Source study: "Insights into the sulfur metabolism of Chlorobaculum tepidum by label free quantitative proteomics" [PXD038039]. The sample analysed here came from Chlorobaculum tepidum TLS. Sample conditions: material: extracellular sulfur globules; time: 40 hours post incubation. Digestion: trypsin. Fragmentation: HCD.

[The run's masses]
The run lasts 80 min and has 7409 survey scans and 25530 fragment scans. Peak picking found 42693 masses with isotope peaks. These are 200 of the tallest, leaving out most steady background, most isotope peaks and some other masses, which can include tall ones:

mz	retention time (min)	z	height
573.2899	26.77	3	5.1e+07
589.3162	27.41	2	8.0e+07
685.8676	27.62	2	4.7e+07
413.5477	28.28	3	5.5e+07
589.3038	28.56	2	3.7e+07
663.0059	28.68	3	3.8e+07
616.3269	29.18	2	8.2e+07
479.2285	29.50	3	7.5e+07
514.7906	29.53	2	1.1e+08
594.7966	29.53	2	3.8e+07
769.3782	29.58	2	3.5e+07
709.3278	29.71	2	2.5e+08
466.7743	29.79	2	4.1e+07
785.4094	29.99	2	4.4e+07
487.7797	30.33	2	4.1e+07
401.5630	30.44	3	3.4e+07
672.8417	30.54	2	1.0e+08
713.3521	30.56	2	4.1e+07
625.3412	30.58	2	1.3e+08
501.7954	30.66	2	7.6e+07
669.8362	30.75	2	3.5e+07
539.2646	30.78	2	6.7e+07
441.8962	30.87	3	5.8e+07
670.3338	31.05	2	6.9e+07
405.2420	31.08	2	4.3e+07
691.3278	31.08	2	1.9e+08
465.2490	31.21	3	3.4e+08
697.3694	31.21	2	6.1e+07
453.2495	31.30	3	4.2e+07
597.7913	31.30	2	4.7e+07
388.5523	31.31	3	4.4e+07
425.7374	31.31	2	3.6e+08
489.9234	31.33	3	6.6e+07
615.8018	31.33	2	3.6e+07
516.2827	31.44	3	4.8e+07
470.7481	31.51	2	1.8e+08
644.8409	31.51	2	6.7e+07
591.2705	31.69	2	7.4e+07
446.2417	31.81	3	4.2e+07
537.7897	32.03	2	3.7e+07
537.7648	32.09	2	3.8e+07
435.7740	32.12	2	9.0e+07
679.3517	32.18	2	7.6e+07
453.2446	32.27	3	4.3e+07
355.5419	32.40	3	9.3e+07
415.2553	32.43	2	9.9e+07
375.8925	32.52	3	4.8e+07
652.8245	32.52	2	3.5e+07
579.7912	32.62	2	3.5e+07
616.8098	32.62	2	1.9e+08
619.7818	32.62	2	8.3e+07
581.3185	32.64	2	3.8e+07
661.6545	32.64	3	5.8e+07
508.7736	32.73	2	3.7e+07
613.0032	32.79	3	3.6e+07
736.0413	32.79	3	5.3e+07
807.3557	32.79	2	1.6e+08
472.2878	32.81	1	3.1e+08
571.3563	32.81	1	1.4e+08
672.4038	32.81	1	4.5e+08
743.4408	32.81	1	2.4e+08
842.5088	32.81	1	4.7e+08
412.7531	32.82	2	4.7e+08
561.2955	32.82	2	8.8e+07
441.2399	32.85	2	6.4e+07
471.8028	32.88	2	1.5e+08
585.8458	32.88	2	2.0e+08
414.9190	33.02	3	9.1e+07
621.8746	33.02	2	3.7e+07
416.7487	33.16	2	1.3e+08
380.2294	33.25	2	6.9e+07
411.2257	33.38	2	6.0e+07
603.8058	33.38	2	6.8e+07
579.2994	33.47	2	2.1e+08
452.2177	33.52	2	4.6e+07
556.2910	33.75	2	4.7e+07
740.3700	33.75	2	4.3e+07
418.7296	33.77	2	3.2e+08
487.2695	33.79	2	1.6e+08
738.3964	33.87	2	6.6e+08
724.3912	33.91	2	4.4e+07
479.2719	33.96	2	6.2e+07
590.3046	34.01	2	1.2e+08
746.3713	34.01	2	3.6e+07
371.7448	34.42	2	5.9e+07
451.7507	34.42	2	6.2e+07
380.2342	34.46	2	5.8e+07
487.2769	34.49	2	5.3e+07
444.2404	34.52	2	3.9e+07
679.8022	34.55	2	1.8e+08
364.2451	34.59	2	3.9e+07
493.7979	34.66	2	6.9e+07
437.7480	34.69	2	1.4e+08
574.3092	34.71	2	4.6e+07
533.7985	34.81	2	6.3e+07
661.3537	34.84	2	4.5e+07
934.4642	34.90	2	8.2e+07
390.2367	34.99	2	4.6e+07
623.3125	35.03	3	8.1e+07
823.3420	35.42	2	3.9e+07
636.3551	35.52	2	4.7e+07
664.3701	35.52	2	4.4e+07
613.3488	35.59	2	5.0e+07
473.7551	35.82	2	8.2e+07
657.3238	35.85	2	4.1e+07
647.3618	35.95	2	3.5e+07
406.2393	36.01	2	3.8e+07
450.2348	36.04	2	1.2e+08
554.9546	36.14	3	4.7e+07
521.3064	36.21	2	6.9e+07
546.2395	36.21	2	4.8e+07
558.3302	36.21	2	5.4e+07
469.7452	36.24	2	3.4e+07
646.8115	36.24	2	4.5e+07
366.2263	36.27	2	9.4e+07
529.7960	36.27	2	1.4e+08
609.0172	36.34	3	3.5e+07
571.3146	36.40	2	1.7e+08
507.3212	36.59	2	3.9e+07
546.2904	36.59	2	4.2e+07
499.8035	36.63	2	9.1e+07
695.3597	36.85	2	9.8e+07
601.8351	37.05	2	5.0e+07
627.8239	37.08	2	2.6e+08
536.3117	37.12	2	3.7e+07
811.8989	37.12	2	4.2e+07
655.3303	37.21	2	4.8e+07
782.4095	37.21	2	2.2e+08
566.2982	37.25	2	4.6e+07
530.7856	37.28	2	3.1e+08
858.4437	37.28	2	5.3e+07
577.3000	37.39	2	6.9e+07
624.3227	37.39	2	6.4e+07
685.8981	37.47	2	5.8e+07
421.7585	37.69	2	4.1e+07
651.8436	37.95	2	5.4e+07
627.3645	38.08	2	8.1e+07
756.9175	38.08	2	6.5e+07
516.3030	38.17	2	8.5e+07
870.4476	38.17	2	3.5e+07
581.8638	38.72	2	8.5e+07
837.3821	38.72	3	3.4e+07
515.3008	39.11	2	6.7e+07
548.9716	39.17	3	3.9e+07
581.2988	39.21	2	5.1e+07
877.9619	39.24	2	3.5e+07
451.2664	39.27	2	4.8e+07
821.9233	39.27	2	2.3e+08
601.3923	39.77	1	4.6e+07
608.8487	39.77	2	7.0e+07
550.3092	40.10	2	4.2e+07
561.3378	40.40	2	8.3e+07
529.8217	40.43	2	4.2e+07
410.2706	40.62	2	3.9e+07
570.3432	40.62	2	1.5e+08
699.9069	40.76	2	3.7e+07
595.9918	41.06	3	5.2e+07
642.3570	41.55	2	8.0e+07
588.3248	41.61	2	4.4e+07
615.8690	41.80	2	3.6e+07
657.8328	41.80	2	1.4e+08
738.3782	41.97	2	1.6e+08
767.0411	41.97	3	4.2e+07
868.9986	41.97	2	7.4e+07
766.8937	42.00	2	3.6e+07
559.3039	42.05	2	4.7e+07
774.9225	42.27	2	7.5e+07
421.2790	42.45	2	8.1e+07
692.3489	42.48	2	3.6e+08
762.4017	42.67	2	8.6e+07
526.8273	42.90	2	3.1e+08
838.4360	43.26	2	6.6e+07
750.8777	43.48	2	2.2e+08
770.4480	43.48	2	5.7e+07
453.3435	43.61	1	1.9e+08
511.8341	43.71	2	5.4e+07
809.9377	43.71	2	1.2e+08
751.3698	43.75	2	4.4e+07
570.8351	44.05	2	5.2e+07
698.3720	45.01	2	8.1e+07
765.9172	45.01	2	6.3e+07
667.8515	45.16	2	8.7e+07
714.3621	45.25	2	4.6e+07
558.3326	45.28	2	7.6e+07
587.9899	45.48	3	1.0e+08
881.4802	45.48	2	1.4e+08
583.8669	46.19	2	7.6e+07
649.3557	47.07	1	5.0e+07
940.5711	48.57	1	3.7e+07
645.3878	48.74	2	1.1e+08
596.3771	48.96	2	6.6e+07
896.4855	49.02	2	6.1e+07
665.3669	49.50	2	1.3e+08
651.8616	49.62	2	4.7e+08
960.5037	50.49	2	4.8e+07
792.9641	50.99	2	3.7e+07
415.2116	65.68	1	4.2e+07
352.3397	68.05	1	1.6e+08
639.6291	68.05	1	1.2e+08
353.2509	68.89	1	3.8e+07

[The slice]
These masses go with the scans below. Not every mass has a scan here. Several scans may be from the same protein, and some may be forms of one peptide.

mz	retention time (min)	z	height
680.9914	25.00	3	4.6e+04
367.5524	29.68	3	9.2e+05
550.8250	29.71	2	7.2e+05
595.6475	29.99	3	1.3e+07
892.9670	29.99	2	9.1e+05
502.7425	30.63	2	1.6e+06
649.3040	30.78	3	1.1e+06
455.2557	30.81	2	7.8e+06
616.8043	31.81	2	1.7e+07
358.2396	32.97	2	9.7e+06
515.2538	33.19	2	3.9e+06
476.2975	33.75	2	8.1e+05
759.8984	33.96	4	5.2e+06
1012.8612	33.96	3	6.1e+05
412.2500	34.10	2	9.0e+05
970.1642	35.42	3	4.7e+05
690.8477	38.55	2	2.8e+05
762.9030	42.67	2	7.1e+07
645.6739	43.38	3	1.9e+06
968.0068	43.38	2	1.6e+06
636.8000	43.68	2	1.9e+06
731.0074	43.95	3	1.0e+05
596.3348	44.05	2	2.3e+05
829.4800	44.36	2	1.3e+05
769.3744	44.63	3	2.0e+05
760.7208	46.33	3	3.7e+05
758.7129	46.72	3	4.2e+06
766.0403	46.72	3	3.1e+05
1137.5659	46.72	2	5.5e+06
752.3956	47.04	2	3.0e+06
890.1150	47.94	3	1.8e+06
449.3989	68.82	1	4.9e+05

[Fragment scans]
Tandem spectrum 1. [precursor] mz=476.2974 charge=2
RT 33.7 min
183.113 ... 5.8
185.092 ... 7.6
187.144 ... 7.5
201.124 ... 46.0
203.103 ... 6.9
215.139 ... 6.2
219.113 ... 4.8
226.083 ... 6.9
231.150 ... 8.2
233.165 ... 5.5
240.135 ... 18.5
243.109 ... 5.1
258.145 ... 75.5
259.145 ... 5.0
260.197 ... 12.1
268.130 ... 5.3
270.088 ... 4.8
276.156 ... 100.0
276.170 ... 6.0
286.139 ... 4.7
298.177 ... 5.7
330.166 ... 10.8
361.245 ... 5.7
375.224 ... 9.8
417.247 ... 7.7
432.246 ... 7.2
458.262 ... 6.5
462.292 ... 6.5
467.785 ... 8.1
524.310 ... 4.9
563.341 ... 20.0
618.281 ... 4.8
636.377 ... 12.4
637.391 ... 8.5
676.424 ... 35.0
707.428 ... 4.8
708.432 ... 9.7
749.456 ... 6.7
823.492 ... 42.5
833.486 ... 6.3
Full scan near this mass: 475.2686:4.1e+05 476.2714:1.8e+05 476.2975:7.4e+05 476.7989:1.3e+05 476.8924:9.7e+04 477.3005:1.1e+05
Best candidate: KFITTTLK
Assignment confidence: 0.99
Alternative assignments: none found
Protein: Response regulator (CT2061, H2VFJ0)
Marked peaks: 259.145 is b2-NH3, 260.197 is y2, 276.170 is b2, 361.245 is y3, 462.292 is y4, 467.785 is precursor-NH3++, 563.341 is y5, 676.424 is y6, 823.492 is y7

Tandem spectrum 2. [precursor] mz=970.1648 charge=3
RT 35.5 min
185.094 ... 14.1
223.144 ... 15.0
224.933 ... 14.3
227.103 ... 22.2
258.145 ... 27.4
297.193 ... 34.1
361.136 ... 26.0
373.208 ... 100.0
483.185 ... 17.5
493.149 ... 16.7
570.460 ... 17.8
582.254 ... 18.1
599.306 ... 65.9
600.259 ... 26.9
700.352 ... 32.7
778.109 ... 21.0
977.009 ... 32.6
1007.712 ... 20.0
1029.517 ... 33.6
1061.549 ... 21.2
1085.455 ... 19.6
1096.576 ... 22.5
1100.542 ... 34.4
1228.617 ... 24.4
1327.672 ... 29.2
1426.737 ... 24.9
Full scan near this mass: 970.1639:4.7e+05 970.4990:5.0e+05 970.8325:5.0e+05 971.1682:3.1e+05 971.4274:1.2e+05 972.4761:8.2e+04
Best candidate: STGDSAVVAPAPAKTEVVQATVETPEPEK
Assignment confidence: 0.90
Alternative assignments: none found
Protein: HTH OST-type domain-containing protein (CT0467, Q8KF64)
Marked peaks: 227.103 is int(PE), 258.145 is y2-H2O, 297.193 is int(PAK), 361.136 is b4, 373.208 is y3, 599.306 is y5, 600.259 is b7-H2O, 700.352 is y6, 977.009 is y18++, 1029.517 is y9, 1096.576 is y21++, 1100.542 is y10, 1228.617 is y11, 1327.672 is y12, 1426.737 is y13

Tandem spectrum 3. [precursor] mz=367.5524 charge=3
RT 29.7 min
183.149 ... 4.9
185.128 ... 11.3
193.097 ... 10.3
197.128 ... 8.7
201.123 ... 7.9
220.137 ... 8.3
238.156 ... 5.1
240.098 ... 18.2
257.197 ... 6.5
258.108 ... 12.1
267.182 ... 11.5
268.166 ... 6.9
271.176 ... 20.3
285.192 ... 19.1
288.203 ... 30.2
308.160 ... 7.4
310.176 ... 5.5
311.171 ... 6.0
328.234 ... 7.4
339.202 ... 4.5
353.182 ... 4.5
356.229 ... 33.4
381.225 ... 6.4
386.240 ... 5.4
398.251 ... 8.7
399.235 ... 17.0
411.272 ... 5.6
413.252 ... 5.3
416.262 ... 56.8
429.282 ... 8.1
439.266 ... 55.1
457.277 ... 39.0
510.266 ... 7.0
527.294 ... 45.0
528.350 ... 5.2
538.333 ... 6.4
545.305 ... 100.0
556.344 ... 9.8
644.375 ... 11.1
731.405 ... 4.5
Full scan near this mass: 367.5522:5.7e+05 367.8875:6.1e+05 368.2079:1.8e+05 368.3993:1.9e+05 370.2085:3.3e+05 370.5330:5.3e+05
Best candidate: KGVATVEQLR
Assignment confidence: 0.99
Alternative assignments: none found
Protein: Peroxiredoxin family protein (CT0861, Q8KE31)
Marked peaks: 201.123 is int(TV), 220.137 is b5-H2O++, 240.098 is int(EQ-H2O), 257.197 is a3, 258.108 is int(EQ), 267.182 is b3-H2O, 268.166 is b3-NH3, 271.176 is y2-NH3, 285.192 is b3, 288.203 is y2, 328.234 is a4, 339.202 is b4-NH3, 356.229 is b4, 398.251 is y3-H2O, 399.235 is y3-NH3, 416.262 is y3, 429.282 is a5, 439.266 is b5-H2O, 457.277 is b5, 527.294 is y4-H2O, 528.350 is a6, 538.333 is b6-H2O, 545.305 is y4, 556.344 is b6, 644.375 is y5

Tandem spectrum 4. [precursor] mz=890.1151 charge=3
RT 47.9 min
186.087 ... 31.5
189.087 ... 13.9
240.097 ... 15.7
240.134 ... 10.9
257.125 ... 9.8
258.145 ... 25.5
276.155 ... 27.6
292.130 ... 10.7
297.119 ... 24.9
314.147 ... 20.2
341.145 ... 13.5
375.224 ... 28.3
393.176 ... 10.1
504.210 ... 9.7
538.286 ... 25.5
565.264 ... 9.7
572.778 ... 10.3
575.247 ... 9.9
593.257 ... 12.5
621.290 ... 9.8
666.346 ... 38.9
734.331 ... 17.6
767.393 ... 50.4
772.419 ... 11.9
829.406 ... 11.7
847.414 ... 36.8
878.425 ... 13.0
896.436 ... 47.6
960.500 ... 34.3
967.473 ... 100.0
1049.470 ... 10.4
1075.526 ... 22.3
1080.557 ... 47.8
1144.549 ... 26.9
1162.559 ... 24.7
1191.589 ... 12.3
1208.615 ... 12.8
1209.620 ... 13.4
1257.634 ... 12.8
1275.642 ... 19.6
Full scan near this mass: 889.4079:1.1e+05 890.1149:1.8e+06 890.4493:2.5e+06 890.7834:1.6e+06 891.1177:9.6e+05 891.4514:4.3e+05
Best candidate: STGGSTDKLIDSIGQQLAETGAYVEK
Assignment confidence: 0.99
Alternative assignments: none found
Protein: Protochlorophyllide oxidoreductase (CT1483, Q8KCD9)
Marked peaks: 186.087 is int(GQ), 189.087 is b2, 257.125 is int(QQ), 258.145 is y2-H2O, 276.155 is y2, 292.130 is int(GAY), 314.147 is int(GQQ), 375.224 is y3, 393.176 is int(TGAY), 538.286 is y4, 572.778 is b12-H2O++, 666.346 is y6, 734.331 is b8, 767.393 is y7, 829.406 is b9-H2O, 847.414 is b9, 878.425 is y8-H2O, 896.436 is y8, 960.500 is b10, 967.473 is y9, 1075.526 is b11, 1080.557 is y10, 1144.549 is b12-H2O, 1162.559 is b12, 1191.589 is y11-NH3, 1208.615 is y11, 1209.620 is y11 13C, 1257.634 is b13-H2O, 1275.642 is b13

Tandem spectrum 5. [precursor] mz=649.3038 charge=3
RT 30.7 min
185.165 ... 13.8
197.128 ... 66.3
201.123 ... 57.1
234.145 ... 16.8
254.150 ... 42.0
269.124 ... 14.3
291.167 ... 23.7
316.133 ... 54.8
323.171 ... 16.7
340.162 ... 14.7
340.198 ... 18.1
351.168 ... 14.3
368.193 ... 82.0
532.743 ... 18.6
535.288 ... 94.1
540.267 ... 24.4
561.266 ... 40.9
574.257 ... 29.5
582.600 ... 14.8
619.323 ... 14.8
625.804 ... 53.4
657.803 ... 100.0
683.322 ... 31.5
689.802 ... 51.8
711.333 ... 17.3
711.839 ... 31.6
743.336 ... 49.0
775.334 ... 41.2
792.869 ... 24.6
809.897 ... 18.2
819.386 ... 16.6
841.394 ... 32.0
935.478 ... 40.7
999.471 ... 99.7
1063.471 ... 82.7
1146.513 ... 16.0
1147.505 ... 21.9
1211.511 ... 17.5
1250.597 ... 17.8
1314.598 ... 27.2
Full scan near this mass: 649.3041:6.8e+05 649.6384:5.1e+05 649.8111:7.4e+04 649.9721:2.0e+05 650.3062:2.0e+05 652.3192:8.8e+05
Best candidate: VTPVGNPAM(ox)PMHM(diox)PFGSK
Assignment confidence: 0.20
Alternative assignments: VTPVGNPAM(ox)PM(diox)HMPFGSK (0.15)
Protein: Peroxiredoxin family protein (CT0861, Q8KE31), if the peptide is right
Marked peaks (top candidate): 201.123 is b2, 234.145 is y2, 254.150 is int(PVG), 269.124 is int(GNP), 291.167 is y3, 316.133 is int(PAM(ox)), 340.162 is int(GNPA), 368.193 is int(PVGN), 535.288 is y5, 582.600 is y16+++, 657.803 is y12-CH4SO++, 689.802 is y12++, 743.336 is y14-CH4SO++, 775.334 is y14++, 1063.471 is y9, 1146.513 is y10-CH4SO, 1314.598 is y12-CH4SO

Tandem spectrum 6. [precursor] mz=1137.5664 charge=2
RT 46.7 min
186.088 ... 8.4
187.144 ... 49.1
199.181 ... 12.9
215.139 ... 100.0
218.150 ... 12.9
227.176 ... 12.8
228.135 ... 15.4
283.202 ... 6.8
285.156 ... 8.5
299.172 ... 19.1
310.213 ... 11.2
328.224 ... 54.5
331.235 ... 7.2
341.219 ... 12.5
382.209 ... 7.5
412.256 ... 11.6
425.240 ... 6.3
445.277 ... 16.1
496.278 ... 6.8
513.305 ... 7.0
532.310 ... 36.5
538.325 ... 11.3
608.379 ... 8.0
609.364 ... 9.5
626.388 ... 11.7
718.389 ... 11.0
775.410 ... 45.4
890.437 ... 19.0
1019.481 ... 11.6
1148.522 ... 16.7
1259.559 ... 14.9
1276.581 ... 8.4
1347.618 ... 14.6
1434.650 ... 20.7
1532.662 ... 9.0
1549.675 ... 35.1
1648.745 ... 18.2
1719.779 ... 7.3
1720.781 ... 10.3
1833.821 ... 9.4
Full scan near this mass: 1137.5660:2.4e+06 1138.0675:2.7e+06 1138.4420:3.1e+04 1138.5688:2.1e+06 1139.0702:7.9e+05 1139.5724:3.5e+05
Best candidate: TLLLNAVDSAQEEDGWSNLAK
Assignment confidence: 0.99
Alternative assignments: none found
Protein: HTH OST-type domain-containing protein (CT0467, Q8KF64)
Marked peaks: 186.088 is int(NA), 187.144 is a2, 199.181 is int(LL-CO), 215.139 is b2, 218.150 is y2, 227.176 is int(LL), 228.135 is int(LN), 285.156 is int(NAV), 299.172 is int(LNA), 310.213 is b3-H2O, 328.224 is b3, 331.235 is y3, 341.219 is int(LLN), 412.256 is int(LLNA), 445.277 is y4, 532.310 is y5, 538.325 is b5-NH3, 608.379 is b6-H2O, 609.364 is b6-NH3, 626.388 is b6, 718.389 is y6, 775.410 is y7, 890.437 is y8, 1019.481 is y9, 1148.522 is y10, 1259.559 is y11-NH3, 1276.581 is y11, 1347.618 is y12, 1434.650 is y13, 1532.662 is y14-NH3, 1549.675 is y14, 1648.745 is y15, 1719.779 is y16, 1720.781 is y16 13C, 1833.821 is y17

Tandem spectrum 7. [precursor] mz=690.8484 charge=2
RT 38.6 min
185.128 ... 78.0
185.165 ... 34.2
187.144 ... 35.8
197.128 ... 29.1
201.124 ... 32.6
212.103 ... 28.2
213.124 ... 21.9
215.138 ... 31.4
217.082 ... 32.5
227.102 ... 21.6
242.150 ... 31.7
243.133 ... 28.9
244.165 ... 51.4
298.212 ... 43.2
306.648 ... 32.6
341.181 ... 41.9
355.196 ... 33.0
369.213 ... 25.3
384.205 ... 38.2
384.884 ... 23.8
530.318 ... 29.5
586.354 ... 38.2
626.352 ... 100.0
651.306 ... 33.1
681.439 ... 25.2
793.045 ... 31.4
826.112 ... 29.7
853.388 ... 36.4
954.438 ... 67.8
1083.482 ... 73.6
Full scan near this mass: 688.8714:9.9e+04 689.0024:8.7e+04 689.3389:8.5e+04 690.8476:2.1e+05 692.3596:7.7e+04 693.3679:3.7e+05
Best candidate: ALLETEAFETEK
Assignment confidence: 0.90
Alternative assignments: none found
Protein: Chlorobiumquinone synthase BchC related protein (CT1197, Q8KD57)
Marked peaks: 185.128 is b2, 298.212 is b3, 853.388 is y7, 954.438 is y8, 1083.482 is y9

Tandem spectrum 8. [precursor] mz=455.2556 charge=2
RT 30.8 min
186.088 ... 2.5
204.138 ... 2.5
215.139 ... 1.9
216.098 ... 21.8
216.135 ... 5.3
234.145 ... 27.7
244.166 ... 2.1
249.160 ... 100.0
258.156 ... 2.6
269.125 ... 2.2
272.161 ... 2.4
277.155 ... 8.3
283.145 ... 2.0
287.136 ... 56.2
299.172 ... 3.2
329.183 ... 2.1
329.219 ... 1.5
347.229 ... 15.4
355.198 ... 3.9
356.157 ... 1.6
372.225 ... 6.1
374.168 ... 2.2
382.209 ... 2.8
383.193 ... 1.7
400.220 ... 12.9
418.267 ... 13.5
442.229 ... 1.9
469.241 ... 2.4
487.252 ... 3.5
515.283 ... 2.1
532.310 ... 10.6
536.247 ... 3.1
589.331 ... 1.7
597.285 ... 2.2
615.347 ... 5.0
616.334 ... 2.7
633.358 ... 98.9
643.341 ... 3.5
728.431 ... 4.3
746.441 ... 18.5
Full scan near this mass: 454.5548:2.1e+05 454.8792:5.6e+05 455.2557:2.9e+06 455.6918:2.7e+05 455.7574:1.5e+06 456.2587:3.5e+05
Best candidate: YITNALSK
Assignment confidence: 0.99
Alternative assignments: none found
Protein: DUF4136 domain-containing protein (CT1157, Q8KD97)
Marked peaks: 186.088 is int(NA), 215.139 is int(IT), 216.098 is int(TN), 216.135 is y2-H2O, 234.145 is y2, 249.160 is a2, 269.125 is int(TNA-H2O), 272.161 is int(ALS), 277.155 is b2, 287.136 is int(TNA), 299.172 is int(NAL), 329.183 is int(ITN), 329.219 is y3-H2O, 347.229 is y3, 400.220 is int(ITNA), 418.267 is y4, 515.283 is y5-NH3, 532.310 is y5, 615.347 is y6-H2O, 616.334 is y6-NH3, 633.358 is y6, 728.431 is y7-H2O, 746.441 is y7

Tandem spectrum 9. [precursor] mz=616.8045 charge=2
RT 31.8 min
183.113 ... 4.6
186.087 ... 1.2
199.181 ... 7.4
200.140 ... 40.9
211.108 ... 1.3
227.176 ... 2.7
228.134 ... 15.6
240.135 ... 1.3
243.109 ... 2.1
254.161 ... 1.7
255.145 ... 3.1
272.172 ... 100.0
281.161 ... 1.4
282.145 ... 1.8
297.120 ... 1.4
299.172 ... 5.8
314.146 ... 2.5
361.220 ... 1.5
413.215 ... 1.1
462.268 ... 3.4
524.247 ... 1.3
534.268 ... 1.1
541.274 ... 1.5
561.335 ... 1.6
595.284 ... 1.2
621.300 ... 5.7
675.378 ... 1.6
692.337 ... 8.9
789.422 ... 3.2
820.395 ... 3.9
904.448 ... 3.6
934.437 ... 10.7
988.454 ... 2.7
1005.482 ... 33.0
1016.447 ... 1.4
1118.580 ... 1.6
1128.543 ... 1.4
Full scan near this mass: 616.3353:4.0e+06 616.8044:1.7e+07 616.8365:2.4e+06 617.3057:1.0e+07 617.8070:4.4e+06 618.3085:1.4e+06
Best candidate: NIANQASFDPR
Assignment confidence: 0.99
Alternative assignments: none found
Protein: HTH OST-type domain-containing protein (CT0467, Q8KF64)
Marked peaks: 186.087 is int(AN), 200.140 is a2, 211.108 is b2-NH3, 228.134 is b2, 243.109 is int(NQ), 254.161 is y2-H2O, 255.145 is y2-NH3, 272.172 is y2, 281.161 is b3-H2O, 282.145 is b3-NH3, 299.172 is b3, 314.146 is int(ANQ), 413.215 is b4, 524.247 is b5-NH3, 534.268 is y4, 541.274 is b5, 595.284 is b6-NH3, 621.300 is y5, 692.337 is y6, 820.395 is y7, 934.437 is y8, 988.454 is y9-NH3, 1005.482 is y9
Probably co-isolated: ILTDNNVTSVR, charge 2, m/z 616.34; its peaks: 227.176 is b2, 361.220 is y3, 462.268 is y4, 561.335 is y5, 675.378 is y6, 789.422 is y7, 904.448 is y8, 1118.580 is y10

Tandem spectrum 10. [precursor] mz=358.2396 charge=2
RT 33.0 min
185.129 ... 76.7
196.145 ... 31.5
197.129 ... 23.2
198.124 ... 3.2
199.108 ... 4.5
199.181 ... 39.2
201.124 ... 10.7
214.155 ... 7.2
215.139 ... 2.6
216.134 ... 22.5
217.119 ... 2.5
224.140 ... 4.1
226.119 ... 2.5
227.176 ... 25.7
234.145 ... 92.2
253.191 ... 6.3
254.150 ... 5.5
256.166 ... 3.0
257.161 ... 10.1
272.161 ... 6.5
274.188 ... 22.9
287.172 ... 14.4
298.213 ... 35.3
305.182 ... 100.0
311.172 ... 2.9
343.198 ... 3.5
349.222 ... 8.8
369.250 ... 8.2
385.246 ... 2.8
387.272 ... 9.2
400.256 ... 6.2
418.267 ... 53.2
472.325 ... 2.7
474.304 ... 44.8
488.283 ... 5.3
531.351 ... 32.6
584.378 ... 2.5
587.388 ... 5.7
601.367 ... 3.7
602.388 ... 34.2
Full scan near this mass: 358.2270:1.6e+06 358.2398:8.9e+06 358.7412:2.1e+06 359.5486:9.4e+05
Best candidate: LAIIASK
Assignment confidence: 0.99
Alternative assignments: none found
Protein: Peroxiredoxin family protein (CT0861, Q8KE31)
Marked peaks: 185.129 is b2, 199.181 is int(II-CO), 201.124 is y4-NH3++, 216.134 is y2-H2O, 217.119 is y2-NH3, 227.176 is int(II), 234.145 is y2, 254.150 is int(IAS-H2O), 272.161 is int(IAS), 287.172 is y3-H2O, 298.213 is b3, 305.182 is y3, 369.250 is int(AIIA), 385.246 is int(IIAS), 400.256 is y4-H2O, 418.267 is y4, 531.351 is y5, 584.378 is y6-H2O, 602.388 is y6

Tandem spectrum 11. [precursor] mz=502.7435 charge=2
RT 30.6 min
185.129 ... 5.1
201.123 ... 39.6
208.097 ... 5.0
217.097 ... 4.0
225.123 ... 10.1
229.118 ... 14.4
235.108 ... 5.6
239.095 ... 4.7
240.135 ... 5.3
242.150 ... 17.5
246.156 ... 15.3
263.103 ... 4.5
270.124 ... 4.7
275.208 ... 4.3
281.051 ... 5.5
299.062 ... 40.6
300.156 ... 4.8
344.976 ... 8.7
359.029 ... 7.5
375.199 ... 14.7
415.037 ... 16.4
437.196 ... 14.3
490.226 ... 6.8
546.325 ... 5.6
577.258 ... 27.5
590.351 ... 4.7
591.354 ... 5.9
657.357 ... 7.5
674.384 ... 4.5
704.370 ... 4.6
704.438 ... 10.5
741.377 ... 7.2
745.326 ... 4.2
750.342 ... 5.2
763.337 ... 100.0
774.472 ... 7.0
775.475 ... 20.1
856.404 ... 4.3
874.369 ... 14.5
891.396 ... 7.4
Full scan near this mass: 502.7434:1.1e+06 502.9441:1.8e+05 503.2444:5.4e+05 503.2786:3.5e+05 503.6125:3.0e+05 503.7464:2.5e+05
Best candidate: IQWSDEAR
Assignment confidence: 0.99
Alternative assignments: none found
Protein: Protochlorophyllide oxidoreductase (CT1483, Q8KCD9)
Marked peaks: 225.123 is b2-NH3, 242.150 is b2, 246.156 is y2, 375.199 is y3, 437.196 is y7-H2O++, 490.226 is y4, 577.258 is y5, 745.326 is y6-H2O, 763.337 is y6, 874.369 is y7-NH3, 891.396 is y7

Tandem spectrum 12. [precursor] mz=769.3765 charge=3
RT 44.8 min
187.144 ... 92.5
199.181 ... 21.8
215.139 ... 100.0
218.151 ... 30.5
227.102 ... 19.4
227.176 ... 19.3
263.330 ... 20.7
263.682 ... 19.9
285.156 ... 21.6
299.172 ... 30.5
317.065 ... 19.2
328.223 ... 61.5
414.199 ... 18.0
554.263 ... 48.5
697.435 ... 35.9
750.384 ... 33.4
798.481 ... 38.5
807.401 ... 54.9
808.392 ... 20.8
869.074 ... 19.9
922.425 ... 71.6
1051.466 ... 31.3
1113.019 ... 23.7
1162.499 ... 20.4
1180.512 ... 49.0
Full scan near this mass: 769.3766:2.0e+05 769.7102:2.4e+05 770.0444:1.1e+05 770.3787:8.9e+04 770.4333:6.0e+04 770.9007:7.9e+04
Best candidate: TLLLNAVDSAQEEDGW(diox)SNLAK
Assignment confidence: 0.35
Alternative assignments: none found
Protein: HTH OST-type domain-containing protein (CT0467, Q8KF64), if the peptide is right
Marked peaks: 187.144 is a2, 199.181 is int(LL-CO), 215.139 is b2, 218.151 is y2, 227.176 is int(LL), 285.156 is int(NAV), 299.172 is int(LNA), 328.223 is b3, 750.384 is y6, 807.401 is y7, 922.425 is y8, 1051.466 is y9, 1162.499 is y10-H2O, 1180.512 is y10

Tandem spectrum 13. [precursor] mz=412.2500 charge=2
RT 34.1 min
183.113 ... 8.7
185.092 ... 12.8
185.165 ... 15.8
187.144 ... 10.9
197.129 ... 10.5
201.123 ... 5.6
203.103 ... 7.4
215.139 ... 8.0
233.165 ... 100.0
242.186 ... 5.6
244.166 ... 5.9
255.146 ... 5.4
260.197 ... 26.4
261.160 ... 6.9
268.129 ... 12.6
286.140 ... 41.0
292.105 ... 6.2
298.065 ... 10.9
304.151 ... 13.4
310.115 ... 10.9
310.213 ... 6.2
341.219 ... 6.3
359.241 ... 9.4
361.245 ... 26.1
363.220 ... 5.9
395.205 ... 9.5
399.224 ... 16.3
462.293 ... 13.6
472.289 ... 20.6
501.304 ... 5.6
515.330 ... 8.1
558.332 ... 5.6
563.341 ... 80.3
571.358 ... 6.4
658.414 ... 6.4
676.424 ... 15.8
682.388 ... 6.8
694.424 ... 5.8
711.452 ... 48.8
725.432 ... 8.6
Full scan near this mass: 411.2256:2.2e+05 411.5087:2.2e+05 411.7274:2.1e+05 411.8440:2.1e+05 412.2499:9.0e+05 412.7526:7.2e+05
Against scan 1, this peptide measures about 128.09 Da lighter. The peaks in common include scan 1's y2, y3, y4, y5 and y6.
Best candidate: FITTTLK
Assignment confidence: 0.99
Alternative assignments: none found
Protein: Response regulator (CT2061, H2VFJ0)
Marked peaks: 185.092 is int(TT-H2O), 187.144 is int(IT-CO), 197.129 is int(IT-H2O), 203.103 is int(TT), 215.139 is int(IT), 233.165 is a2, 242.186 is y2-H2O, 260.197 is y2, 261.160 is b2, 286.140 is int(TTT-H2O), 304.151 is int(TTT), 361.245 is y3, 462.293 is y4, 563.341 is y5, 658.414 is y6-H2O, 676.424 is y6

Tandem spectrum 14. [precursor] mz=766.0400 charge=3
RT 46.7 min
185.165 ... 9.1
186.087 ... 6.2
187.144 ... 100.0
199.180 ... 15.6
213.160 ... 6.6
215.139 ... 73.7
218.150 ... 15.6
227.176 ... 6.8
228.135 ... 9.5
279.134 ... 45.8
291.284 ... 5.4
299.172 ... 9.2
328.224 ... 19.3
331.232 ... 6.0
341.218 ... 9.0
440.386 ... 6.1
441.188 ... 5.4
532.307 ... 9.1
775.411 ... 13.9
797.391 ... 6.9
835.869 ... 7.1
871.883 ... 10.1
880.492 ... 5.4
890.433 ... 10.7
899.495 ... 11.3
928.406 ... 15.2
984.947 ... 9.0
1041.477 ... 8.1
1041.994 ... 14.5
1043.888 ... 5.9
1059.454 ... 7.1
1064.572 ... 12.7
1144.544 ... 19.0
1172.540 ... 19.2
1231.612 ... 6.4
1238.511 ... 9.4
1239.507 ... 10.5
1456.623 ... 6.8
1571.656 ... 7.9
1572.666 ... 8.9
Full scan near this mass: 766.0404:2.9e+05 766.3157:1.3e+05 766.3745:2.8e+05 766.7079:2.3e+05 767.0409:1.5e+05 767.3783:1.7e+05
Relative to scan 6, this peptide measures about 21.98 Da heavier. The peaks in common include that scan's b2, b3, y2, y3, y5, y7 and y8. Shifted by that mass: scan 6's y9 to 1041.477, y13 to 1456.623, y14 to 1571.656.
Best candidate: TLLLNAVDSAQEEDGWSNLAK plus a sodium ion in place of a proton (+21.982 Da), site not determined
Assignment confidence: 0.90
Alternative assignments: none found
Protein: HTH OST-type domain-containing protein (CT0467, Q8KF64)
Marked peaks: 186.087 is int(NA), 187.144 is a2, 199.180 is int(LL-CO), 215.139 is b2, 218.150 is y2, 227.176 is int(LL), 228.135 is int(LN), 299.172 is int(LNA), 328.224 is b3, 331.232 is y3, 341.218 is int(LLN), 532.307 is y5, 775.411 is y7, 835.869 is y15++, 890.433 is y8, 928.406 is y17++, 984.947 is y18++, 1041.477 is y9, 1456.623 is y13, 1571.656 is y14, 1572.666 is y14 13C

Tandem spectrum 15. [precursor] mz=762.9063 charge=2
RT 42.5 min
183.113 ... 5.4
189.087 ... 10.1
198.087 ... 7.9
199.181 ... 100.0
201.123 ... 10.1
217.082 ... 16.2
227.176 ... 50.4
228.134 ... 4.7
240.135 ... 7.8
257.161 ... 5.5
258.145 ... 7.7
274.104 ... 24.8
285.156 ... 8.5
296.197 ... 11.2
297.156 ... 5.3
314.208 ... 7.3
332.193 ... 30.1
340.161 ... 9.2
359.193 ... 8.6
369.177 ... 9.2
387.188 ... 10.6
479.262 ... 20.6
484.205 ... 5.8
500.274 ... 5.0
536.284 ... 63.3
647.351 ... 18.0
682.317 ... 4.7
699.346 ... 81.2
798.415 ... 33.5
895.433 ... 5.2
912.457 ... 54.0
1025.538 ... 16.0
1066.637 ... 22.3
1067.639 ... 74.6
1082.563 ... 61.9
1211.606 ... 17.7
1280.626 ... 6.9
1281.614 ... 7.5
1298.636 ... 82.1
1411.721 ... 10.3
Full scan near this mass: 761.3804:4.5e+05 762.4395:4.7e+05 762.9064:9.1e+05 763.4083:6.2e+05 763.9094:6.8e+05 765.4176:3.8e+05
Best candidate: ILSEGLNVYGFGQK
Assignment confidence: 0.99
Alternative assignments: none found
Protein: HTH OST-type domain-containing protein (CT0467, Q8KF64)
Marked peaks: 183.113 is int(LS-H2O), 189.087 is int(SE-CO), 199.181 is a2, 201.123 is int(LS), 217.082 is int(SE), 227.176 is b2, 228.134 is int(LN), 257.161 is y2-H2O, 258.145 is y2-NH3, 274.104 is int(SEG), 285.156 is int(GLN), 296.197 is b3-H2O, 314.208 is b3, 332.193 is y3, 387.188 is int(LSEG), 479.262 is y4, 500.274 is b5, 536.284 is y5, 682.317 is y6-NH3, 699.346 is y6, 798.415 is y7, 895.433 is y8-NH3, 912.457 is y8, 1025.538 is y9, 1082.563 is y10, 1211.606 is y11, 1280.626 is y12-H2O, 1281.614 is y12-NH3, 1298.636 is y12, 1411.721 is y13

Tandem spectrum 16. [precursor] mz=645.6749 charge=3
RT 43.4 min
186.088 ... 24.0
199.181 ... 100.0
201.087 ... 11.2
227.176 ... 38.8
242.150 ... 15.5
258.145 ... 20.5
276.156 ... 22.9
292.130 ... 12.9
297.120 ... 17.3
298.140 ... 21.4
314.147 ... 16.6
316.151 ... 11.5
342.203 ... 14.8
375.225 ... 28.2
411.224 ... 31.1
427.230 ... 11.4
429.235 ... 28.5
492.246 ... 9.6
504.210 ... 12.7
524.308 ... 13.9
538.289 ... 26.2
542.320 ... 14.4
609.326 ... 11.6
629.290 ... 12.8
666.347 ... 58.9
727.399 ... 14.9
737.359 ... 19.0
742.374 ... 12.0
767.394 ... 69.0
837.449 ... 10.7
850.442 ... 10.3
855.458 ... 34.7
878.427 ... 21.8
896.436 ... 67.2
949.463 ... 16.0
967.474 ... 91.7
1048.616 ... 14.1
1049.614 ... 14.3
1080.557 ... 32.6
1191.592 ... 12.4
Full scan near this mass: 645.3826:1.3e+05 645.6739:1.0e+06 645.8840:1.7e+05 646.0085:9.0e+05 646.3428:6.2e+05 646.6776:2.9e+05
Compared with scan 4, this peptide measures about 733.32 Da lighter. Shared peaks include that scan's y2, y3, y4, y6, y7, y8, y9 and y10. Shifted by that mass: that scan's b10 to 227.176 (b2 here), b11 to 342.203 (b3 here), b12 to 429.235 (b4 here), b13 to 542.320 (b5 here).
Best candidate: LIDSIGQQLAETGAYVEK
Assignment confidence: 0.99
Alternative assignments: none found
Protein: Protochlorophyllide oxidoreductase (CT1483, Q8KCD9)
Marked peaks: 186.088 is int(GQ), 199.181 is a2, 201.087 is int(AE), 227.176 is b2, 242.150 is int(QL), 258.145 is y2-H2O, 276.156 is y2, 292.130 is int(GAY), 298.140 is int(IDS-H2O), 314.147 is int(GQQ), 316.151 is int(IDS), 342.203 is b3, 375.225 is y3, 411.224 is b4-H2O, 427.230 is int(IGQQ), 429.235 is b4, 524.308 is b5-H2O, 538.289 is y4, 542.320 is b5, 609.326 is y5, 666.347 is y6, 727.399 is b7, 767.394 is y7, 837.449 is b8-H2O, 855.458 is b8, 878.427 is y8-H2O, 896.436 is y8, 949.463 is y9-H2O, 967.474 is y9, 1080.557 is y10, 1191.592 is y11-NH3

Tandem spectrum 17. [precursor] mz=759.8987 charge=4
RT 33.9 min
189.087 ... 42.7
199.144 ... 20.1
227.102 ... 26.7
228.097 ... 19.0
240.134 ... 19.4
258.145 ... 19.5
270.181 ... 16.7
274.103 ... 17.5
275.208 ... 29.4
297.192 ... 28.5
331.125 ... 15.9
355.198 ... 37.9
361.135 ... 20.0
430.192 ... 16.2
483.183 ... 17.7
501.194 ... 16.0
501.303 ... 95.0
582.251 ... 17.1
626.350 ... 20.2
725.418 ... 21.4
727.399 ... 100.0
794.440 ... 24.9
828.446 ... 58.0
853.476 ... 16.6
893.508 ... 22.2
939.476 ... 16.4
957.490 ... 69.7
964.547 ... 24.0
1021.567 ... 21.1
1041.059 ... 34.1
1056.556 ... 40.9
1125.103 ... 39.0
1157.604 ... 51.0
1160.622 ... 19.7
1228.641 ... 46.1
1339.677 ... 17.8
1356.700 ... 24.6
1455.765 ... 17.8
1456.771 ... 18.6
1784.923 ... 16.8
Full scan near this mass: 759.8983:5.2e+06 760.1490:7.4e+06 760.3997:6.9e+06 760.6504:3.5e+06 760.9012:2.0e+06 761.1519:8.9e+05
Relative to scan 2, this peptide measures about 128.09 Da heavier. Recurring here: that scan's b4. Shifted by that mass: scan 2's y3 to 501.303 (y4 here), y5 to 727.399 (y6 here), y6 to 828.446 (y7 here), y9 to 1157.604 (y10 here), y10 to 1228.641 (y11 here).
Best candidate: STGDSAVVAPAPAKTEVVQATVETPEPEKK
Assignment confidence: 0.99
Alternative assignments: none found
Protein: HTH OST-type domain-containing protein (CT0467, Q8KF64)
Marked peaks: 189.087 is b2, 199.144 is int(VV), 227.102 is int(PE), 228.097 is b3-H2O, 240.134 is int(APA), 258.145 is int(EK), 270.181 is int(AVV), 274.103 is int(TGD), 275.208 is y2, 297.192 is int(PAK), 331.125 is int(GDSA), 355.198 is y6-H2O++, 361.135 is b4, 501.194 is b6-H2O, 501.303 is y4, 626.350 is int(PAKTEV), 727.399 is y6, 828.446 is y7, 939.476 is y8-H2O, 957.490 is y8, 1041.059 is y19++, 1056.556 is y9, 1125.103 is y21++, 1157.604 is y10, 1160.622 is y22++, 1228.641 is y11, 1339.677 is y12-NH3, 1356.700 is y12, 1455.765 is y13, 1456.771 is y13 13C, 1784.923 is y16

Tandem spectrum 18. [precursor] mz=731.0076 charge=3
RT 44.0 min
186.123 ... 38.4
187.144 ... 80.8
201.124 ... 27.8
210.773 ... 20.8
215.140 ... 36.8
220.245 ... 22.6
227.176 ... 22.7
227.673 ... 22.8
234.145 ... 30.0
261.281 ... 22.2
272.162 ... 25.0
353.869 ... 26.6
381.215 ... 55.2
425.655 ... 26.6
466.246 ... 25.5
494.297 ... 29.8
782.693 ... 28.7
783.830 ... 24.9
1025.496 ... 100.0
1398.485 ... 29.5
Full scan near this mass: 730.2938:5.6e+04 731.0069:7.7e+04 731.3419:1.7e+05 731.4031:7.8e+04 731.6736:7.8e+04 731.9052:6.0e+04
Best candidate: GKNATDM(ox)AM(ox)TIDGMDLLFSK
Assignment confidence: 0.90
Alternative assignments: none found
Protein: HTH OST-type domain-containing protein (CT0467, Q8KF64)
Marked peaks: 186.123 is b2, 234.145 is y2, 381.215 is y3, 494.297 is y4, 1025.496 is y9

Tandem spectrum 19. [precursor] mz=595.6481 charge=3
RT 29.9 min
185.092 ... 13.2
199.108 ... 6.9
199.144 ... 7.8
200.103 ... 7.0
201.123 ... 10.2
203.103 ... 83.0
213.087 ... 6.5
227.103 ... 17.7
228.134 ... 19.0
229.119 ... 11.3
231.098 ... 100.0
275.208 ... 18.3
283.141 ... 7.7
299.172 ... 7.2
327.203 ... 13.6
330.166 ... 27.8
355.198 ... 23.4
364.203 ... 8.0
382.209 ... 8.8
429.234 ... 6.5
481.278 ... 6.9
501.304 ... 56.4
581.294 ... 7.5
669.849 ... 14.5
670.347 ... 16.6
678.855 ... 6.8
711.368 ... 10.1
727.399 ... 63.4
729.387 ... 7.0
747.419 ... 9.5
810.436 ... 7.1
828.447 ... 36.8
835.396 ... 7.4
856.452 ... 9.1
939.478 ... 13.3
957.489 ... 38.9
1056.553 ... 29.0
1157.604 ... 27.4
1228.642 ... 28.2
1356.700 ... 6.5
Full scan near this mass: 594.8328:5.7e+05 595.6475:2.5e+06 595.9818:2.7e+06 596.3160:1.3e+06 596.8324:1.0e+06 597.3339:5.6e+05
Compared with scan 17, this peptide measures about 1251.64 Da lighter. Recurring here: scan 17's y2, y4, y6, y9, y10, y11 and y12.
Best candidate: TEVVQATVETPEPEKK
Assignment confidence: 0.99
Alternative assignments: none found
Protein: HTH OST-type domain-containing protein (CT0467, Q8KF64)
Marked peaks: 199.108 is int(TP), 199.144 is int(VV), 200.103 is int(QA), 201.123 is int(TV), 203.103 is a2, 213.087 is b2-H2O, 227.103 is int(PE), 228.134 is int(VQ), 229.119 is int(EV), 231.098 is b2, 275.208 is y2, 299.172 is int(VQA), 327.203 is int(VVQ), 330.166 is b3, 355.198 is y6-H2O++, 364.203 is y6++, 429.234 is b4, 501.304 is y4, 581.294 is int(PEPEK), 669.849 is y12-H2O++, 670.347 is y12-NH3++, 678.855 is y12++, 711.368 is b7-H2O, 727.399 is y6, 810.436 is b8-H2O, 828.447 is b8, 939.478 is b9-H2O, 957.489 is b9, 1056.553 is y9, 1157.604 is y10, 1228.642 is y11, 1356.700 is y12

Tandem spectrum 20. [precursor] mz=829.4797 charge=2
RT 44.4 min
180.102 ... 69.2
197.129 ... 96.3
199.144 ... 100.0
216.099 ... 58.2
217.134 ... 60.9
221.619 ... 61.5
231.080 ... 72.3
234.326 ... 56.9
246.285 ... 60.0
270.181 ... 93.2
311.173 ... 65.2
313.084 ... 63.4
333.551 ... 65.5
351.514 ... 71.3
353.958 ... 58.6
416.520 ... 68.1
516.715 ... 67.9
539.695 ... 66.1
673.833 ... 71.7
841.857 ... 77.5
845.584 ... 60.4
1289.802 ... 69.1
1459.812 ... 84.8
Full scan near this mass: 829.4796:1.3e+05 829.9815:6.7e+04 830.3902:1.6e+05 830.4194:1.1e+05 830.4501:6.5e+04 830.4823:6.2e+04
Best candidate: VVAASPFVESQIIAVK
Assignment confidence: 0.25
Alternative assignments: none found
Protein: ABC transporter permease (CT0258, Q8KFR4), if the peptide is right
Marked peaks: 199.144 is b2, 270.181 is b3, 1459.812 is y14

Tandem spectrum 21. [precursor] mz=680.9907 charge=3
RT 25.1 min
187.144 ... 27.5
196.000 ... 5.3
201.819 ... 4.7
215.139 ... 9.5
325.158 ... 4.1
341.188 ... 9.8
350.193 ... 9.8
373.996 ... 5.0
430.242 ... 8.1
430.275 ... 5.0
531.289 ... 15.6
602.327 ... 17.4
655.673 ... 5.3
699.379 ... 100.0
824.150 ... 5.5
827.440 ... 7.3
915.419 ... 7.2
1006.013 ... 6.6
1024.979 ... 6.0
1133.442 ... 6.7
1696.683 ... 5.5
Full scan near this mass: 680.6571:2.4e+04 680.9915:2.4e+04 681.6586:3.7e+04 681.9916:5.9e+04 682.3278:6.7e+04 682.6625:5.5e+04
Best candidate: unidentified

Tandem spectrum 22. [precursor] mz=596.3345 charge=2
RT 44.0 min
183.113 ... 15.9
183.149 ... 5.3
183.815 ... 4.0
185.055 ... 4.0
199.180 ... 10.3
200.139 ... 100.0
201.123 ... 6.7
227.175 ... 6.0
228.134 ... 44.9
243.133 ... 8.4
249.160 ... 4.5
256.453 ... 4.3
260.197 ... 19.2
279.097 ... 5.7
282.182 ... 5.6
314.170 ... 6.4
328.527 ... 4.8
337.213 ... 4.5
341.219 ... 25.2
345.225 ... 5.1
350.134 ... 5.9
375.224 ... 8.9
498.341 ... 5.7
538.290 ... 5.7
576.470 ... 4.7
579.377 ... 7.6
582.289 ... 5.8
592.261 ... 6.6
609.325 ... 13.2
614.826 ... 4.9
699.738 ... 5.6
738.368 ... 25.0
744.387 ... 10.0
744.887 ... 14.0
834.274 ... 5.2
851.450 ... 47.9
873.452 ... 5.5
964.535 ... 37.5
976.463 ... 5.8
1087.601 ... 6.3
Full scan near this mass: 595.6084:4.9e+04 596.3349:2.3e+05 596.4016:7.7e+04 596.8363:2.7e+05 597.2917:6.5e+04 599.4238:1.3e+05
Best candidate: NLILEAYDLK
Assignment confidence: 0.99
Alternative assignments: none found
Protein: DUF4136 domain-containing protein (CT1157, Q8KD97)
Marked peaks: 199.180 is int(LI-CO), 200.139 is a2, 227.175 is int(LI), 228.134 is b2, 243.133 is int(LE), 260.197 is y2, 279.097 is int(YD), 314.170 is int(LEA), 341.219 is b3, 350.134 is int(AYD), 375.224 is y3, 538.290 is y4, 609.325 is y5, 738.368 is y6, 851.450 is y7, 964.535 is y8

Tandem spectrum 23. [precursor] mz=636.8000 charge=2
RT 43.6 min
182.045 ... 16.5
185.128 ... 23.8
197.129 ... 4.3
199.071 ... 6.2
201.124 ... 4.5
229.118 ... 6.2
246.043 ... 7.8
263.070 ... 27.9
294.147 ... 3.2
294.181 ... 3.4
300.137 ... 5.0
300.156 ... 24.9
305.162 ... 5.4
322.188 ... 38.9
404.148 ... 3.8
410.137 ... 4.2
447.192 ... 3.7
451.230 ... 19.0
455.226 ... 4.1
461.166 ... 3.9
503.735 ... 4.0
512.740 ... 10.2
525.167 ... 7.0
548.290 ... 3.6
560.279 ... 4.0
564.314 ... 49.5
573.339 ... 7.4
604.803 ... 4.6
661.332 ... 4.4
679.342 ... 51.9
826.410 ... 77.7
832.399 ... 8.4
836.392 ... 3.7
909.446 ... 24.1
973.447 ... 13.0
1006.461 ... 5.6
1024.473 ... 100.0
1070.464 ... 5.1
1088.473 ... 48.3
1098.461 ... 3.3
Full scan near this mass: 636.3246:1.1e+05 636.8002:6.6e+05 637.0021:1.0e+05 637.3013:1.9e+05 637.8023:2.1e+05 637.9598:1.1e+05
Best candidate: AIDM(ox)FDIEFR
Assignment confidence: 0.99
Alternative assignments: none found
Protein: HTH OST-type domain-containing protein (CT0467, Q8KF64)
Marked peaks: 185.128 is b2, 201.124 is int(ID-CO), 229.118 is int(ID), 263.070 is int(DM(ox)), 300.156 is b3, 305.162 is y2-NH3, 322.188 is y2, 410.137 is int(DM(ox)F), 447.192 is b4, 451.230 is y3, 525.167 is int(DM(ox)FD), 564.314 is y4, 604.803 is precursor-CH4SO++, 661.332 is y5-H2O, 679.342 is y5, 826.410 is y6, 909.446 is y7-CH4SO, 973.447 is y7, 1024.473 is y8-CH4SO, 1070.464 is y8-H2O, 1088.473 is y8

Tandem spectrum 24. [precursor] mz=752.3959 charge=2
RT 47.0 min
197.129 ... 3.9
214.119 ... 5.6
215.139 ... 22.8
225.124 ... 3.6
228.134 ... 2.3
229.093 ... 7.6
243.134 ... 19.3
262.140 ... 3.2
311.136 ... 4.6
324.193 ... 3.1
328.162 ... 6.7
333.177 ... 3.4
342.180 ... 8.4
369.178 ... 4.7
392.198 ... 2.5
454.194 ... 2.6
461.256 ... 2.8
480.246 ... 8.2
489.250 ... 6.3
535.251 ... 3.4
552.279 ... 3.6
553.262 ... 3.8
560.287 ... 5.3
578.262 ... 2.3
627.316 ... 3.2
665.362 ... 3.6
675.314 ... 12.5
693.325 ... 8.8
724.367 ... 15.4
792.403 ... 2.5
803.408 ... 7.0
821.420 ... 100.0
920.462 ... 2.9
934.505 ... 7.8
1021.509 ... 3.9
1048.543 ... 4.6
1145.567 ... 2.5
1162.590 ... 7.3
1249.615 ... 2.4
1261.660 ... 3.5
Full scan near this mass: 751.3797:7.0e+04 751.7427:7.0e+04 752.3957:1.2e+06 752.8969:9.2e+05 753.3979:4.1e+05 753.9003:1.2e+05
Best candidate: ELVNNLPPFFADK
Assignment confidence: 0.99
Alternative assignments: none found
Protein: Protochlorophyllide oxidoreductase (CT1483, Q8KCD9)
Marked peaks: 214.119 is int(VN), 215.139 is a2, 225.124 is b2-H2O, 228.134 is int(NL), 229.093 is int(NN), 243.134 is b2, 262.140 is y2, 324.193 is b3-H2O, 328.162 is int(VNN), 333.177 is y3, 342.180 is int(NNL), 392.198 is int(PFF), 480.246 is y4, 489.250 is int(PPFF), 552.279 is b5-H2O, 553.262 is b5-NH3, 560.287 is int(PPFFA), 578.262 is int(PFFAD), 627.316 is y5, 665.362 is b6-H2O, 675.314 is int(PPFFAD), 724.367 is y6, 803.408 is y7-H2O, 821.420 is y7, 934.505 is y8, 1048.543 is y9, 1145.567 is y10-NH3, 1162.590 is y10, 1261.660 is y11

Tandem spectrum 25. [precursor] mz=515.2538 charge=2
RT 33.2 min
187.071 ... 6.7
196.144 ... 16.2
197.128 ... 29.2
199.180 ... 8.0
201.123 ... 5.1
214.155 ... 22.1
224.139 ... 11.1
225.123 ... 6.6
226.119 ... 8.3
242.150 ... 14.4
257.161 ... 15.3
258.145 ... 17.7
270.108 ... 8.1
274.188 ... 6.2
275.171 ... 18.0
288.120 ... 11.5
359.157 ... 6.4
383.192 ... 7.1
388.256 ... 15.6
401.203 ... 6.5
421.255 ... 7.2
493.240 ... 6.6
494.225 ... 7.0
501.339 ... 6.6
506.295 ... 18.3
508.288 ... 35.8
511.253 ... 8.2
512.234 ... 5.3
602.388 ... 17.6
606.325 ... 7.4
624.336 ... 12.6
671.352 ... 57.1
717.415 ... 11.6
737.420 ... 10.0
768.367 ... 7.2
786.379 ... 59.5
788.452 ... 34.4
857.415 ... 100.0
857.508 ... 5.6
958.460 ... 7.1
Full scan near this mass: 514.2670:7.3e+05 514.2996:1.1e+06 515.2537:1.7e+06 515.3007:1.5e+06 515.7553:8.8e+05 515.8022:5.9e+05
Best candidate: ATADYSFVR
Assignment confidence: 0.99
Alternative assignments: none found
Protein: Protochlorophyllide oxidoreductase (CT1483, Q8KCD9)
Marked peaks: 187.071 is int(AD), 226.119 is b3-H2O, 257.161 is y2-NH3, 270.108 is int(TAD-H2O), 274.188 is y2, 288.120 is int(TAD), 359.157 is b4, 421.255 is y3, 508.288 is y4, 671.352 is y5, 768.367 is y6-H2O, 786.379 is y6, 857.415 is y7, 958.460 is y8
Probably co-isolated: QIADTIIQK, charge 2, m/z 515.30; its peaks: 242.150 is b2, 275.171 is y2, 388.256 is y3, 501.339 is y4, 602.388 is y5, 717.415 is y6, 788.452 is y7

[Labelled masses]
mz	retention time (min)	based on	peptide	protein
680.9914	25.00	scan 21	unknown	-
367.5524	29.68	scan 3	KGVATVEQLR	Peroxiredoxin family protein (Q8KE31)
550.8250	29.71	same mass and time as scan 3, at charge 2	KGVATVEQLR	Peroxiredoxin family protein (Q8KE31)
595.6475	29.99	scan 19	TEVVQATVETPEPEKK	HTH OST-type domain-containing protein (Q8KF64)
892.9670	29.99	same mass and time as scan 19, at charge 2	TEVVQATVETPEPEKK	HTH OST-type domain-containing protein (Q8KF64)
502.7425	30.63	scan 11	IQWSDEAR	Protochlorophyllide oxidoreductase (Q8KCD9)
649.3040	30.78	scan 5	VTPVGNPAM(ox)PMHM(diox)PFGSK (only a guess)	Peroxiredoxin family protein (Q8KE31), if the peptide is right
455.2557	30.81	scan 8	YITNALSK	DUF4136 domain-containing protein (Q8KD97)
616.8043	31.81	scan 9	NIANQASFDPR	HTH OST-type domain-containing protein (Q8KF64)
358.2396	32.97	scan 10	LAIIASK	Peroxiredoxin family protein (Q8KE31)
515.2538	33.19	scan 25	ATADYSFVR	Protochlorophyllide oxidoreductase (Q8KCD9)
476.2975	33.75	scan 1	KFITTTLK	Response regulator (H2VFJ0)
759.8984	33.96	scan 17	STGDSAVVAPAPAKTEVVQATVETPEPEKK	HTH OST-type domain-containing protein (Q8KF64)
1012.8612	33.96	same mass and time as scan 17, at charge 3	STGDSAVVAPAPAKTEVVQATVETPEPEKK	HTH OST-type domain-containing protein (Q8KF64)
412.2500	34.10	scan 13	FITTTLK	Response regulator (H2VFJ0)
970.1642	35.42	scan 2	STGDSAVVAPAPAKTEVVQATVETPEPEK	HTH OST-type domain-containing protein (Q8KF64)
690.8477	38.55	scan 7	ALLETEAFETEK	Chlorobiumquinone synthase BchC related protein (Q8KD57)
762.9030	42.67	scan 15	ILSEGLNVYGFGQK	HTH OST-type domain-containing protein (Q8KF64)
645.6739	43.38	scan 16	LIDSIGQQLAETGAYVEK	Protochlorophyllide oxidoreductase (Q8KCD9)
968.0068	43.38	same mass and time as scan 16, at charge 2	LIDSIGQQLAETGAYVEK	Protochlorophyllide oxidoreductase (Q8KCD9)
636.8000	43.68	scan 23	AIDM(ox)FDIEFR	HTH OST-type domain-containing protein (Q8KF64)
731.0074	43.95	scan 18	GKNATDM(ox)AM(ox)TIDGMDLLFSK	HTH OST-type domain-containing protein (Q8KF64)
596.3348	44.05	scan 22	NLILEAYDLK	DUF4136 domain-containing protein (Q8KD97)
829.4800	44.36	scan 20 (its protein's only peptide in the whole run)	VVAASPFVESQIIAVK (only a guess)	ABC transporter permease (Q8KFR4), if the peptide is right (rests on one peptide)
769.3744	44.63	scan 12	TLLLNAVDSAQEEDGW(diox)SNLAK (only a guess)	HTH OST-type domain-containing protein (Q8KF64), if the peptide is right
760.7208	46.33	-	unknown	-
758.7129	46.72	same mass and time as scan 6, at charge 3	TLLLNAVDSAQEEDGWSNLAK	HTH OST-type domain-containing protein (Q8KF64)
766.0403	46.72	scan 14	TLLLNAVDSAQEEDGWSNLAK + a sodium ion in place of a proton (+21.982 Da) (site open)	HTH OST-type domain-containing protein (Q8KF64)
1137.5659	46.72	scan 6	TLLLNAVDSAQEEDGWSNLAK	HTH OST-type domain-containing protein (Q8KF64)
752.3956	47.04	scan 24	ELVNNLPPFFADK	Protochlorophyllide oxidoreductase (Q8KCD9)
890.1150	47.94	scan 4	STGGSTDKLIDSIGQQLAETGAYVEK	Protochlorophyllide oxidoreductase (Q8KCD9)
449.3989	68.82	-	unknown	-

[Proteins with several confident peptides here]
- Scans 1 and 13: 2 peptides of Response regulator (CT2061, H2VFJ0). These scans cover residues 14-21 of its 120 residues.
- Scans 2, 6, 9, 14, 15, 17, 18, 19 and 23: 8 peptides of HTH OST-type domain-containing protein (CT0467, Q8KF64). These scans cover residues 72-91, 112-125, 172-192, 196-206, 219-228 and 373-402 of its 426 residues. Scan 12 may belong here too.
- Scans 3 and 10: 2 peptides of Peroxiredoxin family protein (CT0861, Q8KE31). These scans cover residues 7-13 and 108-117 of its 169 residues. Scan 5 may belong here too.
- Scans 4, 11, 16, 24 and 25: 5 peptides of Protochlorophyllide oxidoreductase (CT1483, Q8KCD9). These scans cover residues 19-44, 49-57 and 168-188 of its 220 residues.
- Scans 8 and 22: 2 peptides of DUF4136 domain-containing protein (CT1157, Q8KD97). These scans cover residues 85-92 and 156-165 of its 226 residues.